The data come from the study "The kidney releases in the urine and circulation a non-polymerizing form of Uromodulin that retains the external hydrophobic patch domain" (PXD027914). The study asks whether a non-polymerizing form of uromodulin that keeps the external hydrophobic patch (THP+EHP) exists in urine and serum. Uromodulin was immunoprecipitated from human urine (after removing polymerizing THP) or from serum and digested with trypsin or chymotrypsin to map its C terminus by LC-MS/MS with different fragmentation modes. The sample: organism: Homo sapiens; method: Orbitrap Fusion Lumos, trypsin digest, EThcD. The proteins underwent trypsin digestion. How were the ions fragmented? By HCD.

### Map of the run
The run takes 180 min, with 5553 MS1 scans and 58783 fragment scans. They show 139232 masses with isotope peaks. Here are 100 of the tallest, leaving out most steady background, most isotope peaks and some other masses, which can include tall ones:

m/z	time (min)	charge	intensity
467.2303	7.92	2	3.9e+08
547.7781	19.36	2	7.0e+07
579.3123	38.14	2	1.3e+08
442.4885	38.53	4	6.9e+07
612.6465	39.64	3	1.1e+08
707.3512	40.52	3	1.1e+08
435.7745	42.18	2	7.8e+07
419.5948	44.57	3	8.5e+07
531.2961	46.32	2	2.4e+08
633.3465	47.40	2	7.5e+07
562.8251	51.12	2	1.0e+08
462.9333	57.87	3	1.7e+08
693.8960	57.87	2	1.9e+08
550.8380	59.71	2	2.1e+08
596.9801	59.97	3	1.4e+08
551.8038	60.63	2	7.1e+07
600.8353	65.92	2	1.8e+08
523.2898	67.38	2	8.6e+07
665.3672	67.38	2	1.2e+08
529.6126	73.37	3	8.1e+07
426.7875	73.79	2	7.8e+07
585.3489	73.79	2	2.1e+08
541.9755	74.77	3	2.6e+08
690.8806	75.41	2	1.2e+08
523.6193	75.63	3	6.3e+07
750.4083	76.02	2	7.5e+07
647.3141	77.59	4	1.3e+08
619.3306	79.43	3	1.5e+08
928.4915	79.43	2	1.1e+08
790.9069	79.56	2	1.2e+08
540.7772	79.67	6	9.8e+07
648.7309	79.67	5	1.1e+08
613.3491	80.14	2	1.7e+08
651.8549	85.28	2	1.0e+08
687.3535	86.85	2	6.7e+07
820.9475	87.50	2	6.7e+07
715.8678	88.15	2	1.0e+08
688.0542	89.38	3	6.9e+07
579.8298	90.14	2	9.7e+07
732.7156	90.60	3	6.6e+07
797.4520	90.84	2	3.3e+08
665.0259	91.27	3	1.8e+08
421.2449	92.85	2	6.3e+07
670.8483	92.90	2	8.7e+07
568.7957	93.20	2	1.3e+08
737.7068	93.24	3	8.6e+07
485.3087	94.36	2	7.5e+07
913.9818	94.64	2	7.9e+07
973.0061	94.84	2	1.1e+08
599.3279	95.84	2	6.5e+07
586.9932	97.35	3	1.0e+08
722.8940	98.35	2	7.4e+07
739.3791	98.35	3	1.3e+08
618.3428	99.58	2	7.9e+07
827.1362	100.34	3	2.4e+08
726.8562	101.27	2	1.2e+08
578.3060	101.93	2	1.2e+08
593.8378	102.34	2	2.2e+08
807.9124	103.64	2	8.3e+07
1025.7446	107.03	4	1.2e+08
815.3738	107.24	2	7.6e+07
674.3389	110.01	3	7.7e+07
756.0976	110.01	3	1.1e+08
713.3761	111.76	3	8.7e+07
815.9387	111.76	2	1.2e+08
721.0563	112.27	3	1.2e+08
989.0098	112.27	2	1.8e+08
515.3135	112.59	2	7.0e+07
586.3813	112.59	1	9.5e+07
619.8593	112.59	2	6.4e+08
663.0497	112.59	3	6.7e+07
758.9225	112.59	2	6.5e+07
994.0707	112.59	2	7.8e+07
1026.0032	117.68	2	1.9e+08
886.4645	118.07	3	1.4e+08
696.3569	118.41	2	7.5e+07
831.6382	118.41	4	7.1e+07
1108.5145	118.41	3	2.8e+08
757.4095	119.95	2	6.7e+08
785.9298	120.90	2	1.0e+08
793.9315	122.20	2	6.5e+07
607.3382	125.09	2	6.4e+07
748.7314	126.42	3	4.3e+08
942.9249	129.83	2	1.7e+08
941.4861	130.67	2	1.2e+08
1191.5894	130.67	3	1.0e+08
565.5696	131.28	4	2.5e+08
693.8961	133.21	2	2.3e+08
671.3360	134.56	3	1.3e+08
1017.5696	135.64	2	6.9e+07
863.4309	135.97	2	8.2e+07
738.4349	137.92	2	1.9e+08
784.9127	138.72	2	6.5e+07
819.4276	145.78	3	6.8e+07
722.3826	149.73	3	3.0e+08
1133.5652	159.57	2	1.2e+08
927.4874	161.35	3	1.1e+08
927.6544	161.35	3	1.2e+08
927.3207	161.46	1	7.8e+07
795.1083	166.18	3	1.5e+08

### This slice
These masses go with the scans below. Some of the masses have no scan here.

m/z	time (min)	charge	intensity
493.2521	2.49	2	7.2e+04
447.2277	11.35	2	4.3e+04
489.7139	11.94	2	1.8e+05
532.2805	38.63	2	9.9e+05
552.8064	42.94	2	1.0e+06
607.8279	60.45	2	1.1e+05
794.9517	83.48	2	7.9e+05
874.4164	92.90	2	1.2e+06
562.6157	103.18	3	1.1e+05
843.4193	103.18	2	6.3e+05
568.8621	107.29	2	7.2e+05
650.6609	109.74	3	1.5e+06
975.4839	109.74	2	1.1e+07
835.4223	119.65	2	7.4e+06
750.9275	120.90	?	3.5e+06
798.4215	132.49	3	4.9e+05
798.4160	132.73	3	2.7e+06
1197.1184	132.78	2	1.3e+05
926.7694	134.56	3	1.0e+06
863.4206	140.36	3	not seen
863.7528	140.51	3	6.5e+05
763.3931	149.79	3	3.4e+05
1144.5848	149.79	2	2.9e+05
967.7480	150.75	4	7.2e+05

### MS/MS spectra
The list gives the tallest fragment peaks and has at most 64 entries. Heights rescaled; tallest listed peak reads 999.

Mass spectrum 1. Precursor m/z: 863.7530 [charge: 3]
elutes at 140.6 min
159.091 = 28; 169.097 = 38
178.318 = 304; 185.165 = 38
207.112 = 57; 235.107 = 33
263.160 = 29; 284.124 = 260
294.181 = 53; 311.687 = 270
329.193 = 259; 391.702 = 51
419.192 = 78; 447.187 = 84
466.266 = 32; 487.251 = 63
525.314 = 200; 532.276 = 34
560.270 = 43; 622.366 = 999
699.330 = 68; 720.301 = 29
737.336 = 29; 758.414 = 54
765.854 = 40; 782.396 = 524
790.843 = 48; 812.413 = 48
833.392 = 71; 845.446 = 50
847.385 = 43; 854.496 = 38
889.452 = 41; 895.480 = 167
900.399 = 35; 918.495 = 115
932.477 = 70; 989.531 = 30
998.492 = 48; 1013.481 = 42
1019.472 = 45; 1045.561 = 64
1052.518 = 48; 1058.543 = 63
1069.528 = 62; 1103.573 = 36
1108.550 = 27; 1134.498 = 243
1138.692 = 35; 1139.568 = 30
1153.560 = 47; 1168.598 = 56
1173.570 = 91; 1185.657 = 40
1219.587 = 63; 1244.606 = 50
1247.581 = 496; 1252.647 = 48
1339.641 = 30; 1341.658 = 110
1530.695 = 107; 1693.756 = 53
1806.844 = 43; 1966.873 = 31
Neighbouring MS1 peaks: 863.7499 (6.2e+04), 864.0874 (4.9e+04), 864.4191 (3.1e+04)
Labelled peaks:
329.19 y3
525.31 y5
263.16 y5++
622.37 y6
311.69 y6++
782.40 y7
391.70 y7++
895.48 y8
1058.54 y9
1173.57 y10
1244.61 y11
1341.66 y12
235.11 b2
833.39 b7
1019.47 b8
1134.50 b9
1247.58 b10
1530.70 b13
765.85 b13++
1693.76 b14
847.39 b14++
1806.84 b15
1966.87 b16
699.33 b12-H2O++
207.11 a2
1219.59 a10
169.10 internal PA
284.12 internal PAD
294.18 internal PPV
447.19 internal PADY
560.27 internal PADYL
720.30 internal PADYLC(cam)
159.09 immonium W
Best hit: SFYGIQHWDIPADYLC(cam)PPVPGR at M+1 (0.99)

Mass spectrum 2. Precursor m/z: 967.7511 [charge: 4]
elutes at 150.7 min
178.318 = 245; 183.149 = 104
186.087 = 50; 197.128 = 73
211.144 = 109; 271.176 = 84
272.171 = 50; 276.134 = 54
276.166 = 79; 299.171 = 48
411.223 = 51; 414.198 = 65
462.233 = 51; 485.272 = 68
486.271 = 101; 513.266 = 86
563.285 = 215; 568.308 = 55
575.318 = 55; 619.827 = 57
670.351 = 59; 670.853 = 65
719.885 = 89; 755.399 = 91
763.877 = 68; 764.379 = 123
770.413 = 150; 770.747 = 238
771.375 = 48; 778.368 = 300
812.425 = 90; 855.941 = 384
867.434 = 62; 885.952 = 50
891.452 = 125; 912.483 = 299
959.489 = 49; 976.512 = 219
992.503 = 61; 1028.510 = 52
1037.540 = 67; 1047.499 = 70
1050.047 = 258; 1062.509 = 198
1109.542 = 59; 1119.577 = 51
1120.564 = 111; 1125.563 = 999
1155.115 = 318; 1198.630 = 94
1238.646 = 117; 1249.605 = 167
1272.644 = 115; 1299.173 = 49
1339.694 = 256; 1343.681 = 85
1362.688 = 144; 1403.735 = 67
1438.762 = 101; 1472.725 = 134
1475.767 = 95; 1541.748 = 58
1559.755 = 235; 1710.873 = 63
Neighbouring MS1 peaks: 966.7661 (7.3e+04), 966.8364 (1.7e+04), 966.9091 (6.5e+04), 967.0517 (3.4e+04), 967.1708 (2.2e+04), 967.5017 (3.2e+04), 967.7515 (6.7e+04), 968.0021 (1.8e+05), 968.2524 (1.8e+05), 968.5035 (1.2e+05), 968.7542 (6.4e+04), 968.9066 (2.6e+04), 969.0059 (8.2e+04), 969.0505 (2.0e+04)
Labelled peaks:
276.17 y2
462.23 y4
778.37 y8
891.45 y9
1028.51 y10
1125.56 y11
1238.65 y12
619.83 y12++
1339.69 y13
670.35 y13++
1438.76 y14
719.89 y14++
755.40 y15++
812.43 y16++
1710.87 y17
855.94 y17++
912.48 y18++
976.51 y19++
1050.05 y20++
1155.12 y22++
770.41 y22+++
1198.63 y23++
1403.74 y27++
186.09 b3
299.17 b4
414.20 b5
513.27 b6
1062.51 b10
1272.64 b12
1343.68 b13
1472.73 b14
1559.76 b15
1541.75 b15-H2O
771.38 b15-H2O++
271.18 a4
485.27 a6
183.15 internal PL-CO
211.14 internal PL
276.13 internal FQ
411.22 internal EPLA
486.27 internal PLFQ
670.85 y13++ isotope
770.75 y22+++ isotope
Best hit: GAGLDVYEKEPLAESPLFQLSNAVTLPHIGSATGETR (0.99)

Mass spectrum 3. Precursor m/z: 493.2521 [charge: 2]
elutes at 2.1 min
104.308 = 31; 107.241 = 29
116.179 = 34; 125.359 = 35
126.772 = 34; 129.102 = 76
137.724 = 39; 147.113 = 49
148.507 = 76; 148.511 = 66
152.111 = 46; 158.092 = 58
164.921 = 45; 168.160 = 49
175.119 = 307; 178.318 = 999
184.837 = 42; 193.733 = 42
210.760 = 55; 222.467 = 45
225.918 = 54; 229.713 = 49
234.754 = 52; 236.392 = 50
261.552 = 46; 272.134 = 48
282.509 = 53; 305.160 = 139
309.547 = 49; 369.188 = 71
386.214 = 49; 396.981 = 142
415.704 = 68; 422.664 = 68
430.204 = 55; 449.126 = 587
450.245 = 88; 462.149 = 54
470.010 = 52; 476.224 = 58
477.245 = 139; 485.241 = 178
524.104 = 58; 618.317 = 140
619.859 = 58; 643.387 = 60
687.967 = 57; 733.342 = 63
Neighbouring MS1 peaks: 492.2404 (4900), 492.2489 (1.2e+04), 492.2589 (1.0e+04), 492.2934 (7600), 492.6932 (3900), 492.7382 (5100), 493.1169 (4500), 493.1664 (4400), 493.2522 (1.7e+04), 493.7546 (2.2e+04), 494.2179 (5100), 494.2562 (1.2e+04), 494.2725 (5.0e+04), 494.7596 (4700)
Labelled peaks: no ion series assigned
Best hit: unknown

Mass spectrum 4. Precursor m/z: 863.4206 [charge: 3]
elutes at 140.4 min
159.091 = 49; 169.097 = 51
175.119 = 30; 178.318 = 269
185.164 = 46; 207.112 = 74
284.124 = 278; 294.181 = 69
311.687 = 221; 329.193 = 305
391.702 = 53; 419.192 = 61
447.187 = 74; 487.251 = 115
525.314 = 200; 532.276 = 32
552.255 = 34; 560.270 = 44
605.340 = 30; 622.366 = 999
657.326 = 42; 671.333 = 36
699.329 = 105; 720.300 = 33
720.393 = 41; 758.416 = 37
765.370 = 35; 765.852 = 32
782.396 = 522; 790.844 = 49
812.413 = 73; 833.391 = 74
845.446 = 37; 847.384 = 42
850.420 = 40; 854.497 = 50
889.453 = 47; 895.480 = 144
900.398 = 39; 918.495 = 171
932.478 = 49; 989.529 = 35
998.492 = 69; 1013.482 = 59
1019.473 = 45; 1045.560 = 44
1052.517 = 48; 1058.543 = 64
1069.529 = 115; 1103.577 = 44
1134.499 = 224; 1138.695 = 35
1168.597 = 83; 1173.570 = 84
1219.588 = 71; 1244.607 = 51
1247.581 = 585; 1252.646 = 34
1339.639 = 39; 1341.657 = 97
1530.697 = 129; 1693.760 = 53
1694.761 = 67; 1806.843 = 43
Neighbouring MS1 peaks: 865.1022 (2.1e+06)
Labelled peaks:
175.12 y1
329.19 y3
525.31 y5
622.37 y6
311.69 y6++
782.40 y7
391.70 y7++
895.48 y8
1058.54 y9
1173.57 y10
1244.61 y11
1341.66 y12
671.33 y12++
833.39 b7
1019.47 b8
1134.50 b9
1247.58 b10
1530.70 b13
765.85 b13++
1693.76 b14
847.38 b14++
1806.84 b15
605.34 y6-NH3
765.37 y7-NH3
699.33 b12-H2O++
207.11 a2
1219.59 a10
169.10 internal PA
284.12 internal PAD
294.18 internal PPV
447.19 internal PADY
552.26 internal HWDI
560.27 internal PADYL
720.30 internal PADYLC(cam)
159.09 immonium W
1694.76 b14 isotope
Best hit: SFYGIQHWDIPADYLC(cam)PPVPGR (0.99)

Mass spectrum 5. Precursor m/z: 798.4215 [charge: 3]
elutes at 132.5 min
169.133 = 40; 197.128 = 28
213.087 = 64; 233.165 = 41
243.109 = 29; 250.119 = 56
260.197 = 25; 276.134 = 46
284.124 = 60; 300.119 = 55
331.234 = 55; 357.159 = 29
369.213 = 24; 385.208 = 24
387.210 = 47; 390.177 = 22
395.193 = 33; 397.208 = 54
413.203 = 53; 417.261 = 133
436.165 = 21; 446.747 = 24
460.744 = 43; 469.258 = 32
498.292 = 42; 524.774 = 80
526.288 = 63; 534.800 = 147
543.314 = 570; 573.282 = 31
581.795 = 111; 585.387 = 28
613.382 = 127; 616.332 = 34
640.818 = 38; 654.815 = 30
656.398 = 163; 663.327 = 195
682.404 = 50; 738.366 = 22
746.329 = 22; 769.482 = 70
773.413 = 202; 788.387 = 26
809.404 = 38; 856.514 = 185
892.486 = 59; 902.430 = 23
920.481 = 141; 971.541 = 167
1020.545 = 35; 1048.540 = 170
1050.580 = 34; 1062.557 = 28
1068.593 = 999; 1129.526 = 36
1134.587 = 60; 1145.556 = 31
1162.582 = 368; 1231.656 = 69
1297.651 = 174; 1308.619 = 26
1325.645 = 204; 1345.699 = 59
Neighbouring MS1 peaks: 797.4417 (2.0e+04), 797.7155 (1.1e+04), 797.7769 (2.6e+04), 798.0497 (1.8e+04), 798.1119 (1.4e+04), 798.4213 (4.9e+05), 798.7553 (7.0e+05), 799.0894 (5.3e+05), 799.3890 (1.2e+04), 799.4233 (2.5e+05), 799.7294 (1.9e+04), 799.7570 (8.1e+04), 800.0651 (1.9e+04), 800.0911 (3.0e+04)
Labelled peaks:
260.20 y2
331.23 y3
543.31 y5
656.40 y6
769.48 y7
856.51 y8
971.54 y9
1068.59 y10
534.80 y10++
1231.66 y11
616.33 y11++
1345.70 y12
417.26 b3
613.38 b5
773.41 b6
387.21 b6++
920.48 b7
460.74 b7++
1048.54 b8
524.77 b8++
1162.58 b9
581.80 b9++
1325.65 b10
663.33 b10++
526.29 y5-NH3
1050.58 y10-H2O
1145.56 b9-NH3
573.28 b9-NH3++
1308.62 b10-NH3
654.82 b10-NH3++
233.17 a2
585.39 a5
892.49 a7
1020.55 a8
1134.59 a9
1297.65 a10
169.13 internal PV-CO
197.13 internal PV
213.09 internal PD
243.11 internal QN
276.13 internal FQ
284.12 internal PDA
300.12 internal PDS
357.16 internal PVC(cam)
390.18 internal FQN
397.21 internal LPDA
413.20 internal PDSL
436.17 internal C(cam)FQ
746.33 internal PVC(cam)FQN
Best hit: FLRPVC(cam)FQNYPDSLLPDALK (0.90)

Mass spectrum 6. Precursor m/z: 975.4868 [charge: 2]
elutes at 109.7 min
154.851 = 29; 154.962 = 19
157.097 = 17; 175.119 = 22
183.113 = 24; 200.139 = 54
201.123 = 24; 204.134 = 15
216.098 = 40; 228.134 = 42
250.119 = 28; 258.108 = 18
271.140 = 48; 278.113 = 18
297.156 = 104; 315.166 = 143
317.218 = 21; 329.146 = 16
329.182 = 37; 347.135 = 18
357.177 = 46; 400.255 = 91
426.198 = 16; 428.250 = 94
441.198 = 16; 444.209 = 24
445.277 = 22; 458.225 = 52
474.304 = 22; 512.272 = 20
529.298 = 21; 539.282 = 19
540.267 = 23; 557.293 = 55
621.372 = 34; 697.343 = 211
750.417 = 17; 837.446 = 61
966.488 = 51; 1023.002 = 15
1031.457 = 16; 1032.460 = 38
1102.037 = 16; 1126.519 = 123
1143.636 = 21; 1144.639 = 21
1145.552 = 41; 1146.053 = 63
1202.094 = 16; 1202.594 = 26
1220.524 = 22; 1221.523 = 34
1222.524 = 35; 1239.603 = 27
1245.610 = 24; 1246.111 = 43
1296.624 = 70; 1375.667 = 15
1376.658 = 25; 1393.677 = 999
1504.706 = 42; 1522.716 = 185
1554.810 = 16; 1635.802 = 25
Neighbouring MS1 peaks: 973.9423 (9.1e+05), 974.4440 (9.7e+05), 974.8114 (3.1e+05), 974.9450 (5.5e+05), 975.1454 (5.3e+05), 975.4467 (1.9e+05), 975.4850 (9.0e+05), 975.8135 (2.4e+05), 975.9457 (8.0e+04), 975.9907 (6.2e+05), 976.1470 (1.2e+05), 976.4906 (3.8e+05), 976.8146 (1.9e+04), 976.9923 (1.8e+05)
Labelled peaks:
175.12 y1
474.30 y4
621.37 y5
750.42 y6
837.45 y7
966.49 y8
1126.52 y9
1239.60 y10
1296.62 y11
1393.68 y12
697.34 y12++
1522.72 y13
1635.80 y14
201.12 b2
315.17 b3
428.25 b4
557.29 b5
1375.67 y12-H2O
1376.66 y12-NH3
1504.71 y13-H2O
183.11 b2-H2O
297.16 b3-H2O
539.28 b5-H2O
540.27 b5-NH3
400.26 a4
529.30 a5
200.14 internal NI-CO
216.10 internal TN
228.13 internal NI
329.18 internal TNI
357.18 internal NIE
458.23 internal TNIE
Best hit: VTNIEPGLC(cam)ESEFSLVR (0.95)
Probably mixed in: GVNYSISSAC(cam)ATSAHC(cam)IGTAVEQIQLGK [z=3] - b2 157.10, y2 204.13, b3 271.14, y3 317.22, y4 445.28, y11 1143.64

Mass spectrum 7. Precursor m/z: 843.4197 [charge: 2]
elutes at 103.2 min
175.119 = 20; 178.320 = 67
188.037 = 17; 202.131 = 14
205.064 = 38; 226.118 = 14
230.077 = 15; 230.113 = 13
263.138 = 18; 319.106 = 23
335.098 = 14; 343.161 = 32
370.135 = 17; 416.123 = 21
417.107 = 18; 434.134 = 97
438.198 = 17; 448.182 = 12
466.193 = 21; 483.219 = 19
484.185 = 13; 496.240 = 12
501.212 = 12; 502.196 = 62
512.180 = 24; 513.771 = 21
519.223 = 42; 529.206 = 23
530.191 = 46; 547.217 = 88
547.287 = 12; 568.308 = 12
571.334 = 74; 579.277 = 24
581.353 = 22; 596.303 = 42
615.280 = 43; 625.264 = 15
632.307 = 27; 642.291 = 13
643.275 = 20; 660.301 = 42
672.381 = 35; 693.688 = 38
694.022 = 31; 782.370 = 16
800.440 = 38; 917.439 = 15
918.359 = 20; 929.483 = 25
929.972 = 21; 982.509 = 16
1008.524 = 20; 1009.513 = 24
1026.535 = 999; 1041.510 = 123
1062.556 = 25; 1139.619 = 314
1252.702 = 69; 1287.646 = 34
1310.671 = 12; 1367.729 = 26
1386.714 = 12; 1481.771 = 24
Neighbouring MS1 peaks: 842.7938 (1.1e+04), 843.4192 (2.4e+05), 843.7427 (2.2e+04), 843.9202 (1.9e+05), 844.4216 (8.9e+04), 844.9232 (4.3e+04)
Labelled peaks:
175.12 y1
571.33 y4
672.38 y5
800.44 y6
929.48 y7
1026.54 y8
513.77 y8++
1139.62 y9
1252.70 y10
1367.73 y11
1481.77 y12
205.06 b2
319.11 b3
434.13 b4
547.22 b5
660.30 b6
1008.52 y8-H2O
1009.51 y8-NH3
370.14 b4-CH4SO
416.12 b4-H2O
417.11 b4-NH3
483.22 b5-CH4SO
529.21 b5-H2O
530.19 b5-NH3
596.30 b6-CH4SO
642.29 b6-H2O
643.28 b6-NH3
519.22 a5
632.31 a6
230.08 internal ND
230.11 internal QT
343.16 internal NDI
Best hit: GM(ox)NDILPEQTPLWR (0.99)

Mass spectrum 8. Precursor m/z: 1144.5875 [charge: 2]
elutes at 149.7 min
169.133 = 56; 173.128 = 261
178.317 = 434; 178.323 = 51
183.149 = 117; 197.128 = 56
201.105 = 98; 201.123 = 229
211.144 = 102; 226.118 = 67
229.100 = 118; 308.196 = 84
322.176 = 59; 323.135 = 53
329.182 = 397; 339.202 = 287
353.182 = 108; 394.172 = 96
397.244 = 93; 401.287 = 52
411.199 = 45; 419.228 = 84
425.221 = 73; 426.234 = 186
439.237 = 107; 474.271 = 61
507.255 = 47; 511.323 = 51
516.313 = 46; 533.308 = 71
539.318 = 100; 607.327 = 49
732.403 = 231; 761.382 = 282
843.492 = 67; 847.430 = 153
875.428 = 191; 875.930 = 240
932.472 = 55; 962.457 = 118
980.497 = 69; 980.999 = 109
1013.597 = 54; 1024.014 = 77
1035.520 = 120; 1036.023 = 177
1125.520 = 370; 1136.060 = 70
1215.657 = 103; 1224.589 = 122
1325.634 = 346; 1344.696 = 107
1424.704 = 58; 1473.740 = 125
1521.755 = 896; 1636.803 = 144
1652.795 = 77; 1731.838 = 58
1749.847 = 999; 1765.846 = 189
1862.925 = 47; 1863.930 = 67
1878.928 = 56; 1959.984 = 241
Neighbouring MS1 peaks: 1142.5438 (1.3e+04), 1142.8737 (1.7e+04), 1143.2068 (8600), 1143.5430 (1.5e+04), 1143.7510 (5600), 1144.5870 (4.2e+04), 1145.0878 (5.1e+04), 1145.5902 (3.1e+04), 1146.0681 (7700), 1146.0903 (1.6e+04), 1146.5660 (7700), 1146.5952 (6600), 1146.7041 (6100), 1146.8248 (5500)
Labelled peaks:
533.31 y4
732.40 y7
847.43 y8
962.46 y9
1125.52 y10
1224.59 y11
1325.63 y12
1424.70 y13
1521.76 y14
761.38 y14++
1652.80 y15
1749.85 y16
875.43 y16++
1862.93 y17
1959.98 y18
980.50 y18++
201.12 b2
329.18 b3
426.23 b4
539.32 b5
1731.84 y16-H2O
1035.52 y19-H2O++
173.13 a2
511.32 a5
169.13 internal PV-CO
183.15 internal PL-CO
197.13 internal PV
201.11 internal PM-CO
211.14 internal PL
226.12 internal QP
229.10 internal PM
308.20 internal PLP
339.20 internal QPL
397.24 internal PVTV
425.22 internal PMPV
439.24 internal PLPM
875.93 y16++ isotope
981.00 y18++ isotope
1036.02 y19-H2O++ isotope
1863.93 y17 isotope
Best hit: TVQPLPMPVTVYDDGAASWLK (0.99)

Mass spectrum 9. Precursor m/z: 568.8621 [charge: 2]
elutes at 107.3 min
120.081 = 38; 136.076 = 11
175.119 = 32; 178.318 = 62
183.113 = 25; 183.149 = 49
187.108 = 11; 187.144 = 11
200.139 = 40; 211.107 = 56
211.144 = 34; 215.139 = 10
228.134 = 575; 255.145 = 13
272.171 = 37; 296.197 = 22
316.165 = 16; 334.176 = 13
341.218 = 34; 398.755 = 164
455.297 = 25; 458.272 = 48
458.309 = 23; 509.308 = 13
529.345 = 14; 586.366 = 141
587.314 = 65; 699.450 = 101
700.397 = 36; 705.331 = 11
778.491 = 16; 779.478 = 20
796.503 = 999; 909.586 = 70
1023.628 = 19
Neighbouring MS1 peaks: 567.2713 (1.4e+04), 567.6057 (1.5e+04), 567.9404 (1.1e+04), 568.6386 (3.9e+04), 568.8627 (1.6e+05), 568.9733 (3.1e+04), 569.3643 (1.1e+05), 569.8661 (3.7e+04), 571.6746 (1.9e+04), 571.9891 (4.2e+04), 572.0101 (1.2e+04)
Labelled peaks:
175.12 y1
458.31 y4
529.35 y5
586.37 y6
699.45 y7
796.50 y8
398.76 y8++
909.59 y9
455.30 y9++
1023.63 y10
228.13 b2
341.22 b3
779.48 y8-NH3
211.11 b2-NH3
200.14 a2
183.15 internal IP-CO
211.14 internal IP
509.31 internal PLGAGL
Best hit: LNIPLGAGLIR (0.99)

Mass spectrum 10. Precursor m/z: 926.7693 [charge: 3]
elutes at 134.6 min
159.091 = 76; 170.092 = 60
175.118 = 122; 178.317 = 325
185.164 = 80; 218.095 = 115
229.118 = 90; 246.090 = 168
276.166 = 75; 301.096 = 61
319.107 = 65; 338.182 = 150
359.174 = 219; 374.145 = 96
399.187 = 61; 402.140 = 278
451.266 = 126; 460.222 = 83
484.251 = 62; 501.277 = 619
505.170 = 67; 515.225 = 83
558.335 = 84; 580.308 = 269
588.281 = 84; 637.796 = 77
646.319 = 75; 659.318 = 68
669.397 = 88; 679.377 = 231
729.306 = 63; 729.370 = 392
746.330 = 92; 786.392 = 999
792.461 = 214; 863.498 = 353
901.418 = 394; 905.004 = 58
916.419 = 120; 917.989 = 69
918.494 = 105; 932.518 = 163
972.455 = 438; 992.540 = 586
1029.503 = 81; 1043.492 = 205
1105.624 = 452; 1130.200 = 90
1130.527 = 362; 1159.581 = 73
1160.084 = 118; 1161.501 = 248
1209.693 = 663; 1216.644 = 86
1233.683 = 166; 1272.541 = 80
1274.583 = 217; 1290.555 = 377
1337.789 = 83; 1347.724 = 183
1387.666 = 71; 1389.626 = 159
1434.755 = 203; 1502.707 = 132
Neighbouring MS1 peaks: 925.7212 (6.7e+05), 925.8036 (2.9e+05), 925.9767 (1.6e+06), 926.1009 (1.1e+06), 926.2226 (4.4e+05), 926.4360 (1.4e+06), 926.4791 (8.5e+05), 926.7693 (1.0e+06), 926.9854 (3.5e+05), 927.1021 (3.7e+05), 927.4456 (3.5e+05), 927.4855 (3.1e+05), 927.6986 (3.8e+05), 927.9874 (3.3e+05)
Labelled peaks: no ion series assigned
Best hit: unassigned
Part of the spectrum fits: NMITGAAQMDGAILVC(cam)SAADGPMPQTR [z=3] - y1 175.12, b2 246.09, y2 276.17, b3 359.17, b4 460.22, y4 501.28, b6 588.28, b7 659.32, y6 729.37, y7 786.39, y8 901.42, y9 972.46, y10 1043.49, y11 1130.53, b12 1161.50, b13 1274.58, y12 1290.56, b14 1387.67, y13 1389.63, y14 1502.71

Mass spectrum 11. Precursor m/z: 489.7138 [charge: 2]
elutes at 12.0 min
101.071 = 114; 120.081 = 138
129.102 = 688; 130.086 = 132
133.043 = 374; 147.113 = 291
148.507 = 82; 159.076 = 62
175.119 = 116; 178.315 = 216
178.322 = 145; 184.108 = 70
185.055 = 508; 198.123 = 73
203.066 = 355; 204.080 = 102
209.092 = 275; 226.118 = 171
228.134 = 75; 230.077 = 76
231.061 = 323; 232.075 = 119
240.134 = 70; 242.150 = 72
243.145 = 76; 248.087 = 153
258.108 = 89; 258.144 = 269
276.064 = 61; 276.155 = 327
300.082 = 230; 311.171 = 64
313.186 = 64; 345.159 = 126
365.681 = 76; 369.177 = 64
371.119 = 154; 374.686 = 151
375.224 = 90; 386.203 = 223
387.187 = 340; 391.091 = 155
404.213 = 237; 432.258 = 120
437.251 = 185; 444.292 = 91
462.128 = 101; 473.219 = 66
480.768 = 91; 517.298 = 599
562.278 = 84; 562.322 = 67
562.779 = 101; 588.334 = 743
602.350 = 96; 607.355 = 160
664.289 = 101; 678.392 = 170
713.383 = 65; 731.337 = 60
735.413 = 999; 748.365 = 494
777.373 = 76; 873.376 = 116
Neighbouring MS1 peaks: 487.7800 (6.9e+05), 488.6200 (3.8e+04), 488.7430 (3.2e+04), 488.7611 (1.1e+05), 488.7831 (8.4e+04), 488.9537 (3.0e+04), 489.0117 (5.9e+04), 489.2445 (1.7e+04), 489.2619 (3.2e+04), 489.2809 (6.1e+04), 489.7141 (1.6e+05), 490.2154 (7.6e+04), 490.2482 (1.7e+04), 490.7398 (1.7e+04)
Labelled peaks:
147.11 y1
276.16 y2
404.21 y3
517.30 y4
588.33 y5
748.37 y6
374.69 y6++
231.06 b2
391.09 b3
462.13 b4
129.10 y1-H2O
130.09 y1-NH3
258.14 y2-H2O
386.20 y3-H2O
387.19 y3-NH3
731.34 y6-NH3
365.68 y6-H2O++
203.07 a2
204.08 internal C(cam)A-CO
232.08 internal C(cam)A
242.15 internal LQ
258.11 internal QE
276.06 internal DC(cam)
313.19 internal ALQ
345.16 internal C(cam)AL
473.22 internal C(cam)ALQ
101.07 immonium Q
133.04 immonium C(cam)
Best hit: DDC(cam)ALQEK (0.99)

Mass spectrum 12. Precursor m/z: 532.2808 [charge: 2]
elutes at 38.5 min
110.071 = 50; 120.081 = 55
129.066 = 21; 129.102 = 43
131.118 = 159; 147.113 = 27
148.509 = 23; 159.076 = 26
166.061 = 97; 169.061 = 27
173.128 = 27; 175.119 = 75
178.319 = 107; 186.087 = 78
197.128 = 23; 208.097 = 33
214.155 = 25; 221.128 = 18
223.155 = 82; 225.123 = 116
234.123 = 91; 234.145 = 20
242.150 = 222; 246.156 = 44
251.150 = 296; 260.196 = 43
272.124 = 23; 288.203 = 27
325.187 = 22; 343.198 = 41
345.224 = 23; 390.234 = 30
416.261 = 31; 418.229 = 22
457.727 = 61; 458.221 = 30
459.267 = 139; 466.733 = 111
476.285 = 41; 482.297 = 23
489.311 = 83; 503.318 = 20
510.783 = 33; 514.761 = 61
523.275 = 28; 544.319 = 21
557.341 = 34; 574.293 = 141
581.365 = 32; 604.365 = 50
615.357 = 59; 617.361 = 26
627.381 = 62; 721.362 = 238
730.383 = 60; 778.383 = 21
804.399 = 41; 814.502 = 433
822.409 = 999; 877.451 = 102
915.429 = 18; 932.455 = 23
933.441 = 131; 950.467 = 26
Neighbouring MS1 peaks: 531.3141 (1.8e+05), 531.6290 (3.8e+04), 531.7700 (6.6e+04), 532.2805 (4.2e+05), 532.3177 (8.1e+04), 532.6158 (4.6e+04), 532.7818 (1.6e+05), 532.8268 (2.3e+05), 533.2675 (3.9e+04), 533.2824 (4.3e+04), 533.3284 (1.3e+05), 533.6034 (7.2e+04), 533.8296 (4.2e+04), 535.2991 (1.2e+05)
Labelled peaks:
175.12 y1
246.16 y2
345.22 y3
459.27 y4
574.29 y5
721.36 y6
822.41 y7
950.47 y8
242.15 b2
343.20 b3
804.40 y7-H2O
932.46 y8-H2O
933.44 y8-NH3
466.73 y8-H2O++
225.12 b2-NH3
325.19 b3-H2O
214.16 a2
523.28 precursor-H2O++
120.08 immonium F
Best hit: LQTFDNVAR (0.99)
Probably mixed in: LHPITLGVSK [z=2] - y1 147.11, y2 234.15, b2 251.15, y4 390.23, y5 503.32, y6 604.37, y8 814.50

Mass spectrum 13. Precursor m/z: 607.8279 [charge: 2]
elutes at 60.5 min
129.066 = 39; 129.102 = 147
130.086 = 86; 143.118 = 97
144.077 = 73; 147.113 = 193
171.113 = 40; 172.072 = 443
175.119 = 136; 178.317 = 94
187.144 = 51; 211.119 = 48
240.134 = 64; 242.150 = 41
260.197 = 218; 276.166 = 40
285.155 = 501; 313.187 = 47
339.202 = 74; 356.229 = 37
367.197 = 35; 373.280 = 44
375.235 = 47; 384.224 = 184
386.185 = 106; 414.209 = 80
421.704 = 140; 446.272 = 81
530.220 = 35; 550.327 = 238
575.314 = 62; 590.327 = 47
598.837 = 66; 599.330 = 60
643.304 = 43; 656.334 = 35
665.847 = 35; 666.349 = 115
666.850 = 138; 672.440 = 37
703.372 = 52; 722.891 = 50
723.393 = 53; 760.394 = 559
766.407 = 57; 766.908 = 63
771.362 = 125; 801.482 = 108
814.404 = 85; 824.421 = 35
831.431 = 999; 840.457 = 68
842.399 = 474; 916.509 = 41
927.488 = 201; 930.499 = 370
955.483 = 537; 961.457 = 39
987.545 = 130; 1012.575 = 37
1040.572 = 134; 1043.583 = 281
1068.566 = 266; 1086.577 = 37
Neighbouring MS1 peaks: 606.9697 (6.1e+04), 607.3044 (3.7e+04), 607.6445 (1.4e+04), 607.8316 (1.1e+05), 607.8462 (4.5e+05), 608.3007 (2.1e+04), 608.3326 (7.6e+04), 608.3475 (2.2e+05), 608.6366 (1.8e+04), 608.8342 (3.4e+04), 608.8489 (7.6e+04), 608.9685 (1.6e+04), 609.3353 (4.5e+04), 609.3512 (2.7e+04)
Labelled peaks: no ion series assigned
Best hit: unknown
Part of the spectrum fits: ARADELIASLR [z=2] - y1 175.12, y3 375.24, b4 414.21, y4 446.27, b6 656.33, y6 672.44, y7 801.48, b8 840.46, y8 916.51, b9 927.49, y9 987.55, b10 1040.57

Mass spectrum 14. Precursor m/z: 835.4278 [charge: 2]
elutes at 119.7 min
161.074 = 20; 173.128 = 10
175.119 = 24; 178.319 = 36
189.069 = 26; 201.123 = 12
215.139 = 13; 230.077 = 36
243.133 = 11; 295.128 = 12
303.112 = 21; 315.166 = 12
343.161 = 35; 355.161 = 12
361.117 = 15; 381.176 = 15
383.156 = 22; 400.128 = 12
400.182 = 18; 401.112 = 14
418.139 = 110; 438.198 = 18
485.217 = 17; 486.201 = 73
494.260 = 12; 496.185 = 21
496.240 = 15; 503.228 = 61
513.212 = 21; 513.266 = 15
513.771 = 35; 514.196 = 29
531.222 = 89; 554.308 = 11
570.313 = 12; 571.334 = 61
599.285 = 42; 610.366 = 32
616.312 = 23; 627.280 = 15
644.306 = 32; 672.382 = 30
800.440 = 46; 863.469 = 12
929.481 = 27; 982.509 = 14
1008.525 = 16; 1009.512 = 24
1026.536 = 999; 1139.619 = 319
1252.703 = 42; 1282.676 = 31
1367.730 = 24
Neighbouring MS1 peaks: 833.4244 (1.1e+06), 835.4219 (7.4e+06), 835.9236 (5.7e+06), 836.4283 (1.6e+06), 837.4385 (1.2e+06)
Relative to scan 7, the neutral mass is about 15.98 Da lighter. Shared peaks include scan 7's y5, y6, y7, y8, y8++, y9, y10 and y11. Shifted by that mass: scan 7's b4 to 418.14, b5 to 531.22, b6 to 644.31.
Labelled peaks:
175.12 y1
571.33 y4
672.38 y5
800.44 y6
929.48 y7
1026.54 y8
513.77 y8++
1139.62 y9
570.31 y9++
1252.70 y10
1367.73 y11
189.07 b2
303.11 b3
418.14 b4
531.22 b5
644.31 b6
554.31 y4-NH3
1008.53 y8-H2O
1009.51 y8-NH3
400.13 b4-H2O
401.11 b4-NH3
513.21 b5-H2O
514.20 b5-NH3
627.28 b6-NH3
161.07 a2
503.23 a5
616.31 a6
230.08 internal ND
343.16 internal NDI
355.16 internal PEQ
361.12 internal MND
Best hit: GMNDILPEQTPLWR (0.90)

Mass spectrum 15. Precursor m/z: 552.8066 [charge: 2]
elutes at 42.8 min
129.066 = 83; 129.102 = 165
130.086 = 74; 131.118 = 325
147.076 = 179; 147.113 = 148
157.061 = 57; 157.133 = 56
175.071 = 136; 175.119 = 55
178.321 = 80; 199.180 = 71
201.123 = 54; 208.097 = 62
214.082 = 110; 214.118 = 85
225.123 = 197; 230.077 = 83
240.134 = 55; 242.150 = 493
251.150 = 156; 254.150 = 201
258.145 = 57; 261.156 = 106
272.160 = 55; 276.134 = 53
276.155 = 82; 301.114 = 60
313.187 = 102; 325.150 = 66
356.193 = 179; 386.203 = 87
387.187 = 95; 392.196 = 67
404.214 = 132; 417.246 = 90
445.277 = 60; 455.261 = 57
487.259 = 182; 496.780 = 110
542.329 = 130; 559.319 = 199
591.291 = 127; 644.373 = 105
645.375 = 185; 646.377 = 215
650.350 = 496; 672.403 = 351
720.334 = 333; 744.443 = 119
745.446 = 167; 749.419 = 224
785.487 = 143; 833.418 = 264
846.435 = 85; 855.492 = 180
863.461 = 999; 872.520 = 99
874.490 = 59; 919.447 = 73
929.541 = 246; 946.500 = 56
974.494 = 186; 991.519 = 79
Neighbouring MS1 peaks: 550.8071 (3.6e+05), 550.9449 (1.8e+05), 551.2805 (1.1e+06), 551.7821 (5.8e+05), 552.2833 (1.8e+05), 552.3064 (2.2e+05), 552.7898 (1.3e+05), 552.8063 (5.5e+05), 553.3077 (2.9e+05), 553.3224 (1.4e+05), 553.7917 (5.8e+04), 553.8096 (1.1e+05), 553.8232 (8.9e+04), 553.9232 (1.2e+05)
Labelled peaks:
147.11 y1
276.16 y2
404.21 y3
650.35 y5
749.42 y6
863.46 y7
991.52 y8
242.15 b2
356.19 b3
455.26 b4
129.10 y1-H2O
130.09 y1-NH3
258.15 y2-H2O
386.20 y3-H2O
387.19 y3-NH3
846.44 y7-NH3
974.49 y8-NH3
487.26 y8-H2O++
225.12 b2-NH3
313.19 internal NVV
Best hit: LQNVVFQEK (0.99)

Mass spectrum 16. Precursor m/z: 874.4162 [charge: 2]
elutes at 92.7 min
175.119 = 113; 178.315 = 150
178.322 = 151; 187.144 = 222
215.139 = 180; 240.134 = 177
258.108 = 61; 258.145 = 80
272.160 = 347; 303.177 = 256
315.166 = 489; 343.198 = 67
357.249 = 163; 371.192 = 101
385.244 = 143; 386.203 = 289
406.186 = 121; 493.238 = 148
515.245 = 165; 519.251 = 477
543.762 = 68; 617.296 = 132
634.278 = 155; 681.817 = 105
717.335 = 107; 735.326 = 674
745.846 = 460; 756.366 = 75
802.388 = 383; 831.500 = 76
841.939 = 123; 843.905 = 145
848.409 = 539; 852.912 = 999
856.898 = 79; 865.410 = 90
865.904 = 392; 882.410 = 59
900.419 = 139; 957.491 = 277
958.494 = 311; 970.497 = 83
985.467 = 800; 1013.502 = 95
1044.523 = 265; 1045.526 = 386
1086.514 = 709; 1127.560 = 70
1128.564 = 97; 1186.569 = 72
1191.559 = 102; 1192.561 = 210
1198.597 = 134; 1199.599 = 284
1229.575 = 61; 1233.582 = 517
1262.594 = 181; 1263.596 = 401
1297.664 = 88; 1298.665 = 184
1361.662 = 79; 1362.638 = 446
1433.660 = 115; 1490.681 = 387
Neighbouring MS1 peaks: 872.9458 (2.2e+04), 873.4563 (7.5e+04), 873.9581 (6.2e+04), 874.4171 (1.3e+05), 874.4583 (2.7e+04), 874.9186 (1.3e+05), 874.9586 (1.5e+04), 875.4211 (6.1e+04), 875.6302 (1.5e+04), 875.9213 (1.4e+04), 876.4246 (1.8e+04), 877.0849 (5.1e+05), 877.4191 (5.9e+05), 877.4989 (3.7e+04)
Labelled peaks:
175.12 y1
303.18 y2
519.25 y4
634.28 y5
735.33 y6
848.41 y7
985.47 y8
493.24 y8++
1086.51 y9
543.76 y9++
1233.58 y10
617.30 y10++
1362.64 y11
681.82 y11++
1433.66 y12
717.34 y12++
1490.68 y13
745.85 y13++
802.39 y14++
258.15 b2
315.17 b3
386.20 b4
515.25 b5
900.42 b8
1013.50 b9
1229.58 b11
240.13 b2-H2O
882.41 b8-H2O
865.41 precursor-H2O++
865.90 precursor-NH3++
187.14 internal IT-CO
215.14 internal IT
258.11 internal EQ
371.19 internal IGAE
Best hit: (carb)-TIGAEFTHITDSEQR (0.45); else (carb)-TIGAEFTHLTDSEQR (0.45)
Leucine and isoleucine cannot be told apart here.

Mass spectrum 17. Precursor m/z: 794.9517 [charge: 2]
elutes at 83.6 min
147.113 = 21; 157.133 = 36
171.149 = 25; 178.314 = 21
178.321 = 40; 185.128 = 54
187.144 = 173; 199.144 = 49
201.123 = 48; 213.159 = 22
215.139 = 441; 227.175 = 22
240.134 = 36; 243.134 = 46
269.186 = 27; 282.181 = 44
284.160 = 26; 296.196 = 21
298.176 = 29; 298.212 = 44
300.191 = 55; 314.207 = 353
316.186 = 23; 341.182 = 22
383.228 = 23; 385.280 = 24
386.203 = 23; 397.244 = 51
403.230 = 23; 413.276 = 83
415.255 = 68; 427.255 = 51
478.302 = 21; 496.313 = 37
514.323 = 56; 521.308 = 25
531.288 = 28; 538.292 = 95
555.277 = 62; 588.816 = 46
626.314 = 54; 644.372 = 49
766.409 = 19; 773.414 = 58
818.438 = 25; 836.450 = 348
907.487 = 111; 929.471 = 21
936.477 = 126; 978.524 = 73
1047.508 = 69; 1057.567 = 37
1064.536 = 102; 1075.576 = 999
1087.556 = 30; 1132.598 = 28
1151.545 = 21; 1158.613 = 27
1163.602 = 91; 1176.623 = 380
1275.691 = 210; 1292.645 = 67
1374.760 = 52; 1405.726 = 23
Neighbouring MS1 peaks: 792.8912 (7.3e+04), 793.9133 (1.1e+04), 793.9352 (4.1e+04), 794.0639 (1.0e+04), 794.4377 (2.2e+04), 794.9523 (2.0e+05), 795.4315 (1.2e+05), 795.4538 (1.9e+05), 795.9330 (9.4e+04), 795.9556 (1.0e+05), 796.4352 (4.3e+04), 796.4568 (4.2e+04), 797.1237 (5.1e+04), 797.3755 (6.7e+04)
Labelled peaks:
147.11 y1
555.28 y5
626.31 y6
836.45 y8
907.49 y9
978.52 y10
1075.58 y11
538.29 y11++
1176.62 y12
588.82 y12++
1275.69 y13
1374.76 y14
215.14 b2
314.21 b3
413.28 b4
514.32 b5
818.44 y8-H2O
1057.57 y11-H2O
1158.61 y12-H2O
296.20 b3-H2O
496.31 b5-H2O
187.14 a2
385.28 a4
157.13 internal LA-CO
171.15 internal VV-CO
185.13 internal LA
199.14 internal VV
201.12 internal VT
213.16 internal LV
240.13 internal PAA
282.18 internal APL
298.18 internal VTP
300.19 internal VVT
341.18 internal TPAA
397.24 internal VVTP
521.31 internal PAAPLA
Best hit: TLVVTPAAPLASGTYK (0.99)

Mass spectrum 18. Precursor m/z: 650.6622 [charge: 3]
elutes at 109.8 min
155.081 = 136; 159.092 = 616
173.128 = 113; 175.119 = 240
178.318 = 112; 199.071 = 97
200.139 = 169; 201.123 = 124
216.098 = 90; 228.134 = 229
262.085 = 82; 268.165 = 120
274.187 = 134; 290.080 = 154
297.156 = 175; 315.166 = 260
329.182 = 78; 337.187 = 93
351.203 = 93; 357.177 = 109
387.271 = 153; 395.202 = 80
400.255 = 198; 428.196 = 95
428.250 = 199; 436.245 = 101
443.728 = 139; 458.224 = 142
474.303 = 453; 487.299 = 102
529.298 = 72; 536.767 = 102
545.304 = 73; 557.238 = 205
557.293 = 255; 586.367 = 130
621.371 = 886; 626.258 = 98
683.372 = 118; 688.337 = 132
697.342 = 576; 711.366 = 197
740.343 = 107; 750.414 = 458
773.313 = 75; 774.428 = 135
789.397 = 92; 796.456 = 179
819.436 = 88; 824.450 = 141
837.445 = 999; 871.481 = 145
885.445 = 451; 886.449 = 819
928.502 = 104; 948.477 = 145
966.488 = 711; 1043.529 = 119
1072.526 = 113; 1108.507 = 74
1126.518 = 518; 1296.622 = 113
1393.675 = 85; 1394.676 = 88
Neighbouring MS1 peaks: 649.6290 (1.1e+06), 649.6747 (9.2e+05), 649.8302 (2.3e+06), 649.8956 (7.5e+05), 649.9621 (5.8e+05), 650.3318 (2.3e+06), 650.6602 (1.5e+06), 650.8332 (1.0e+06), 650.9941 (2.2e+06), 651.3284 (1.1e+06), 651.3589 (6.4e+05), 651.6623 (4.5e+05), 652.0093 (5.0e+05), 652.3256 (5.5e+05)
Same neutral mass as scan 6, at another charge and at about the same time. Shared peaks include that scan's y5, y6, y7, y8, y9, y11, y12 and y12++.
Labelled peaks:
175.12 y1
274.19 y2
387.27 y3
474.30 y4
621.37 y5
750.41 y6
837.45 y7
966.49 y8
1126.52 y9
1296.62 y11
1393.68 y12
697.34 y12++
201.12 b2
315.17 b3
428.25 b4
557.29 b5
711.37 b7
824.45 b8
819.44 y7-H2O
948.48 y8-H2O
1108.51 y9-H2O
688.34 y12-H2O++
297.16 b3-H2O
173.13 a2
400.26 a4
529.30 a5
683.37 a7
796.46 a8
155.08 internal PG
200.14 internal NI-CO
216.10 internal TN
228.13 internal NI
262.09 internal C(cam)E-CO
268.17 internal PGL
290.08 internal C(cam)E
329.18 internal TNI
357.18 internal NIE
428.20 internal PGLC(cam)
458.22 internal TNIE
557.24 internal PGLC(cam)E
1394.68 y12 isotope
Best hit: VTNIEPGLC(cam)ESEFSLVR (0.95)

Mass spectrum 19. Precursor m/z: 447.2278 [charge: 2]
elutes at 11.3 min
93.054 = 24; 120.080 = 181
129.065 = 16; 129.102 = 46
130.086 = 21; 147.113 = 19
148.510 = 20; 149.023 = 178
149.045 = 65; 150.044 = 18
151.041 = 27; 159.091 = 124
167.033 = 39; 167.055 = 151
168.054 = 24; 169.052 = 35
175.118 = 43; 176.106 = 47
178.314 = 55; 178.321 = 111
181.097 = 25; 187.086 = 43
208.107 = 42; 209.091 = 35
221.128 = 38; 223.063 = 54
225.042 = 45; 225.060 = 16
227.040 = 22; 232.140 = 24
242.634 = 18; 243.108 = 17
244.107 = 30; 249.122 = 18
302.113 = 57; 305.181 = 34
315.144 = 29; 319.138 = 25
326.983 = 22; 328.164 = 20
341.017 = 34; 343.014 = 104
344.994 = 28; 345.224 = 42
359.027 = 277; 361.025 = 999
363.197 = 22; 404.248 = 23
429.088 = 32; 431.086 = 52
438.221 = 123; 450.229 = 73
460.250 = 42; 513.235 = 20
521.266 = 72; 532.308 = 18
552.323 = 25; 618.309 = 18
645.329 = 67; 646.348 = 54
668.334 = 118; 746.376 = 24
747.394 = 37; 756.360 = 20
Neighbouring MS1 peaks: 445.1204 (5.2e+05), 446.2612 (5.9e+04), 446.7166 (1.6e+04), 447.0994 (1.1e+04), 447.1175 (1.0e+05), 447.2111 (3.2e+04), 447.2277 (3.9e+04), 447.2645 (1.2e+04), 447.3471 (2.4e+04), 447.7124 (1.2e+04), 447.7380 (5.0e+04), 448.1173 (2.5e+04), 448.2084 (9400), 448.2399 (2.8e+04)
Labelled peaks:
175.12 y1
363.20 y3
450.23 y4
521.27 y5
668.33 y6
208.11 b2-H2O
209.09 b2-NH3
438.22 precursor-H2O++
120.08 immonium F
Best hit: QPFASSTR (0.90)

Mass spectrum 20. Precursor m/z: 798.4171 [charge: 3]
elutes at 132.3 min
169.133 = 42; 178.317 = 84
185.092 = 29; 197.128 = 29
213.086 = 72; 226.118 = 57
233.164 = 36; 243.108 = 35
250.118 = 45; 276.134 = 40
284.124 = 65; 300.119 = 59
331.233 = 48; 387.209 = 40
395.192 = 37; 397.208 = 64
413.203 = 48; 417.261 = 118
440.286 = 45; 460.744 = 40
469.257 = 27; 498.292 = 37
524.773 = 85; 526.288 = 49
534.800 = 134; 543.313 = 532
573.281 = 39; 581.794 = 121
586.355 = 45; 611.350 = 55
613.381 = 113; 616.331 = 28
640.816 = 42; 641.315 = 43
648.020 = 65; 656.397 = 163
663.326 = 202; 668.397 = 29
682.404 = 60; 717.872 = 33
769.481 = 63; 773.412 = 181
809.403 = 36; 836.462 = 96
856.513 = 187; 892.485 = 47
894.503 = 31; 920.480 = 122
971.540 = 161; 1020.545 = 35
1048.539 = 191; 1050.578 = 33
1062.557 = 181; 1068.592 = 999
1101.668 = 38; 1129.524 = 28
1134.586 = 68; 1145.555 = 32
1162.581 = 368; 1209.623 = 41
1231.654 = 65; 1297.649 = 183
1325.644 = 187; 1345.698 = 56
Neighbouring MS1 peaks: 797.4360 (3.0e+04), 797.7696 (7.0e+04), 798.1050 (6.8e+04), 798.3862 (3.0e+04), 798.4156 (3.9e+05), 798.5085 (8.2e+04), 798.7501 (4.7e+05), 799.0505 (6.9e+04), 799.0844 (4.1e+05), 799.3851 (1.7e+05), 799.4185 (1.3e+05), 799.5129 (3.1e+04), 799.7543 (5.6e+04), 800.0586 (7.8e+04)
The same precursor as scan 5 and at about the same time. Shared peaks include that scan's y7, y8, y9, y10, y10++, y11, y11++ and y12.
Labelled peaks:
331.23 y3
543.31 y5
656.40 y6
769.48 y7
856.51 y8
971.54 y9
1068.59 y10
534.80 y10++
1231.65 y11
616.33 y11++
1345.70 y12
417.26 b3
613.38 b5
773.41 b6
387.21 b6++
920.48 b7
460.74 b7++
1048.54 b8
524.77 b8++
1162.58 b9
581.79 b9++
1325.64 b10
663.33 b10++
526.29 y5-NH3
1050.58 y10-H2O
1145.56 b9-NH3
573.28 b9-NH3++
233.16 a2
892.49 a7
1020.55 a8
1134.59 a9
1297.65 a10
169.13 internal PV-CO
185.09 internal PD-CO
197.13 internal PV
213.09 internal PD
243.11 internal QN
276.13 internal FQ
284.12 internal PDA
300.12 internal PDS
397.21 internal LPDA
413.20 internal PDSL
Best hit: FLRPVC(cam)FQNYPDSLLPDALK (0.99)

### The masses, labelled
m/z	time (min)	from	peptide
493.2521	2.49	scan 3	unknown
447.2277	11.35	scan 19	QPFASSTR
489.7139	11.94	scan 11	DDC(cam)ALQEK
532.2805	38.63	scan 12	LQTFDNVAR
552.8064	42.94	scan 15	LQNVVFQEK
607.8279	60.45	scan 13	unknown
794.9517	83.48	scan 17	TLVVTPAAPLASGTYK
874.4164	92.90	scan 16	(carb)-TIGAEFTHITDSEQR (I or L uncertain)
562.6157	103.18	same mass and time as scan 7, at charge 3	GM(ox)NDILPEQTPLWR
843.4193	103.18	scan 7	GM(ox)NDILPEQTPLWR
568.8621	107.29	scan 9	LNIPLGAGLIR
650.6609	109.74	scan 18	VTNIEPGLC(cam)ESEFSLVR
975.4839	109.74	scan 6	VTNIEPGLC(cam)ESEFSLVR
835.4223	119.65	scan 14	GMNDILPEQTPLWR
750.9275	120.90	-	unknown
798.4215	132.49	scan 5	FLRPVC(cam)FQNYPDSLLPDALK
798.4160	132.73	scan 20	FLRPVC(cam)FQNYPDSLLPDALK
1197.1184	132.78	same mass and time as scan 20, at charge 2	FLRPVC(cam)FQNYPDSLLPDALK
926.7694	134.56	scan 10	unknown
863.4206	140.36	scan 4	SFYGIQHWDIPADYLC(cam)PPVPGR
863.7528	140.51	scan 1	SFYGIQHWDIPADYLC(cam)PPVPGR at M+1
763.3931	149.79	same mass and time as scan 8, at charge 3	TVQPLPMPVTVYDDGAASWLK
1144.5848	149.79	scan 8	TVQPLPMPVTVYDDGAASWLK
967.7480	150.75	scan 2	GAGLDVYEKEPLAESPLFQLSNAVTLPHIGSATGETR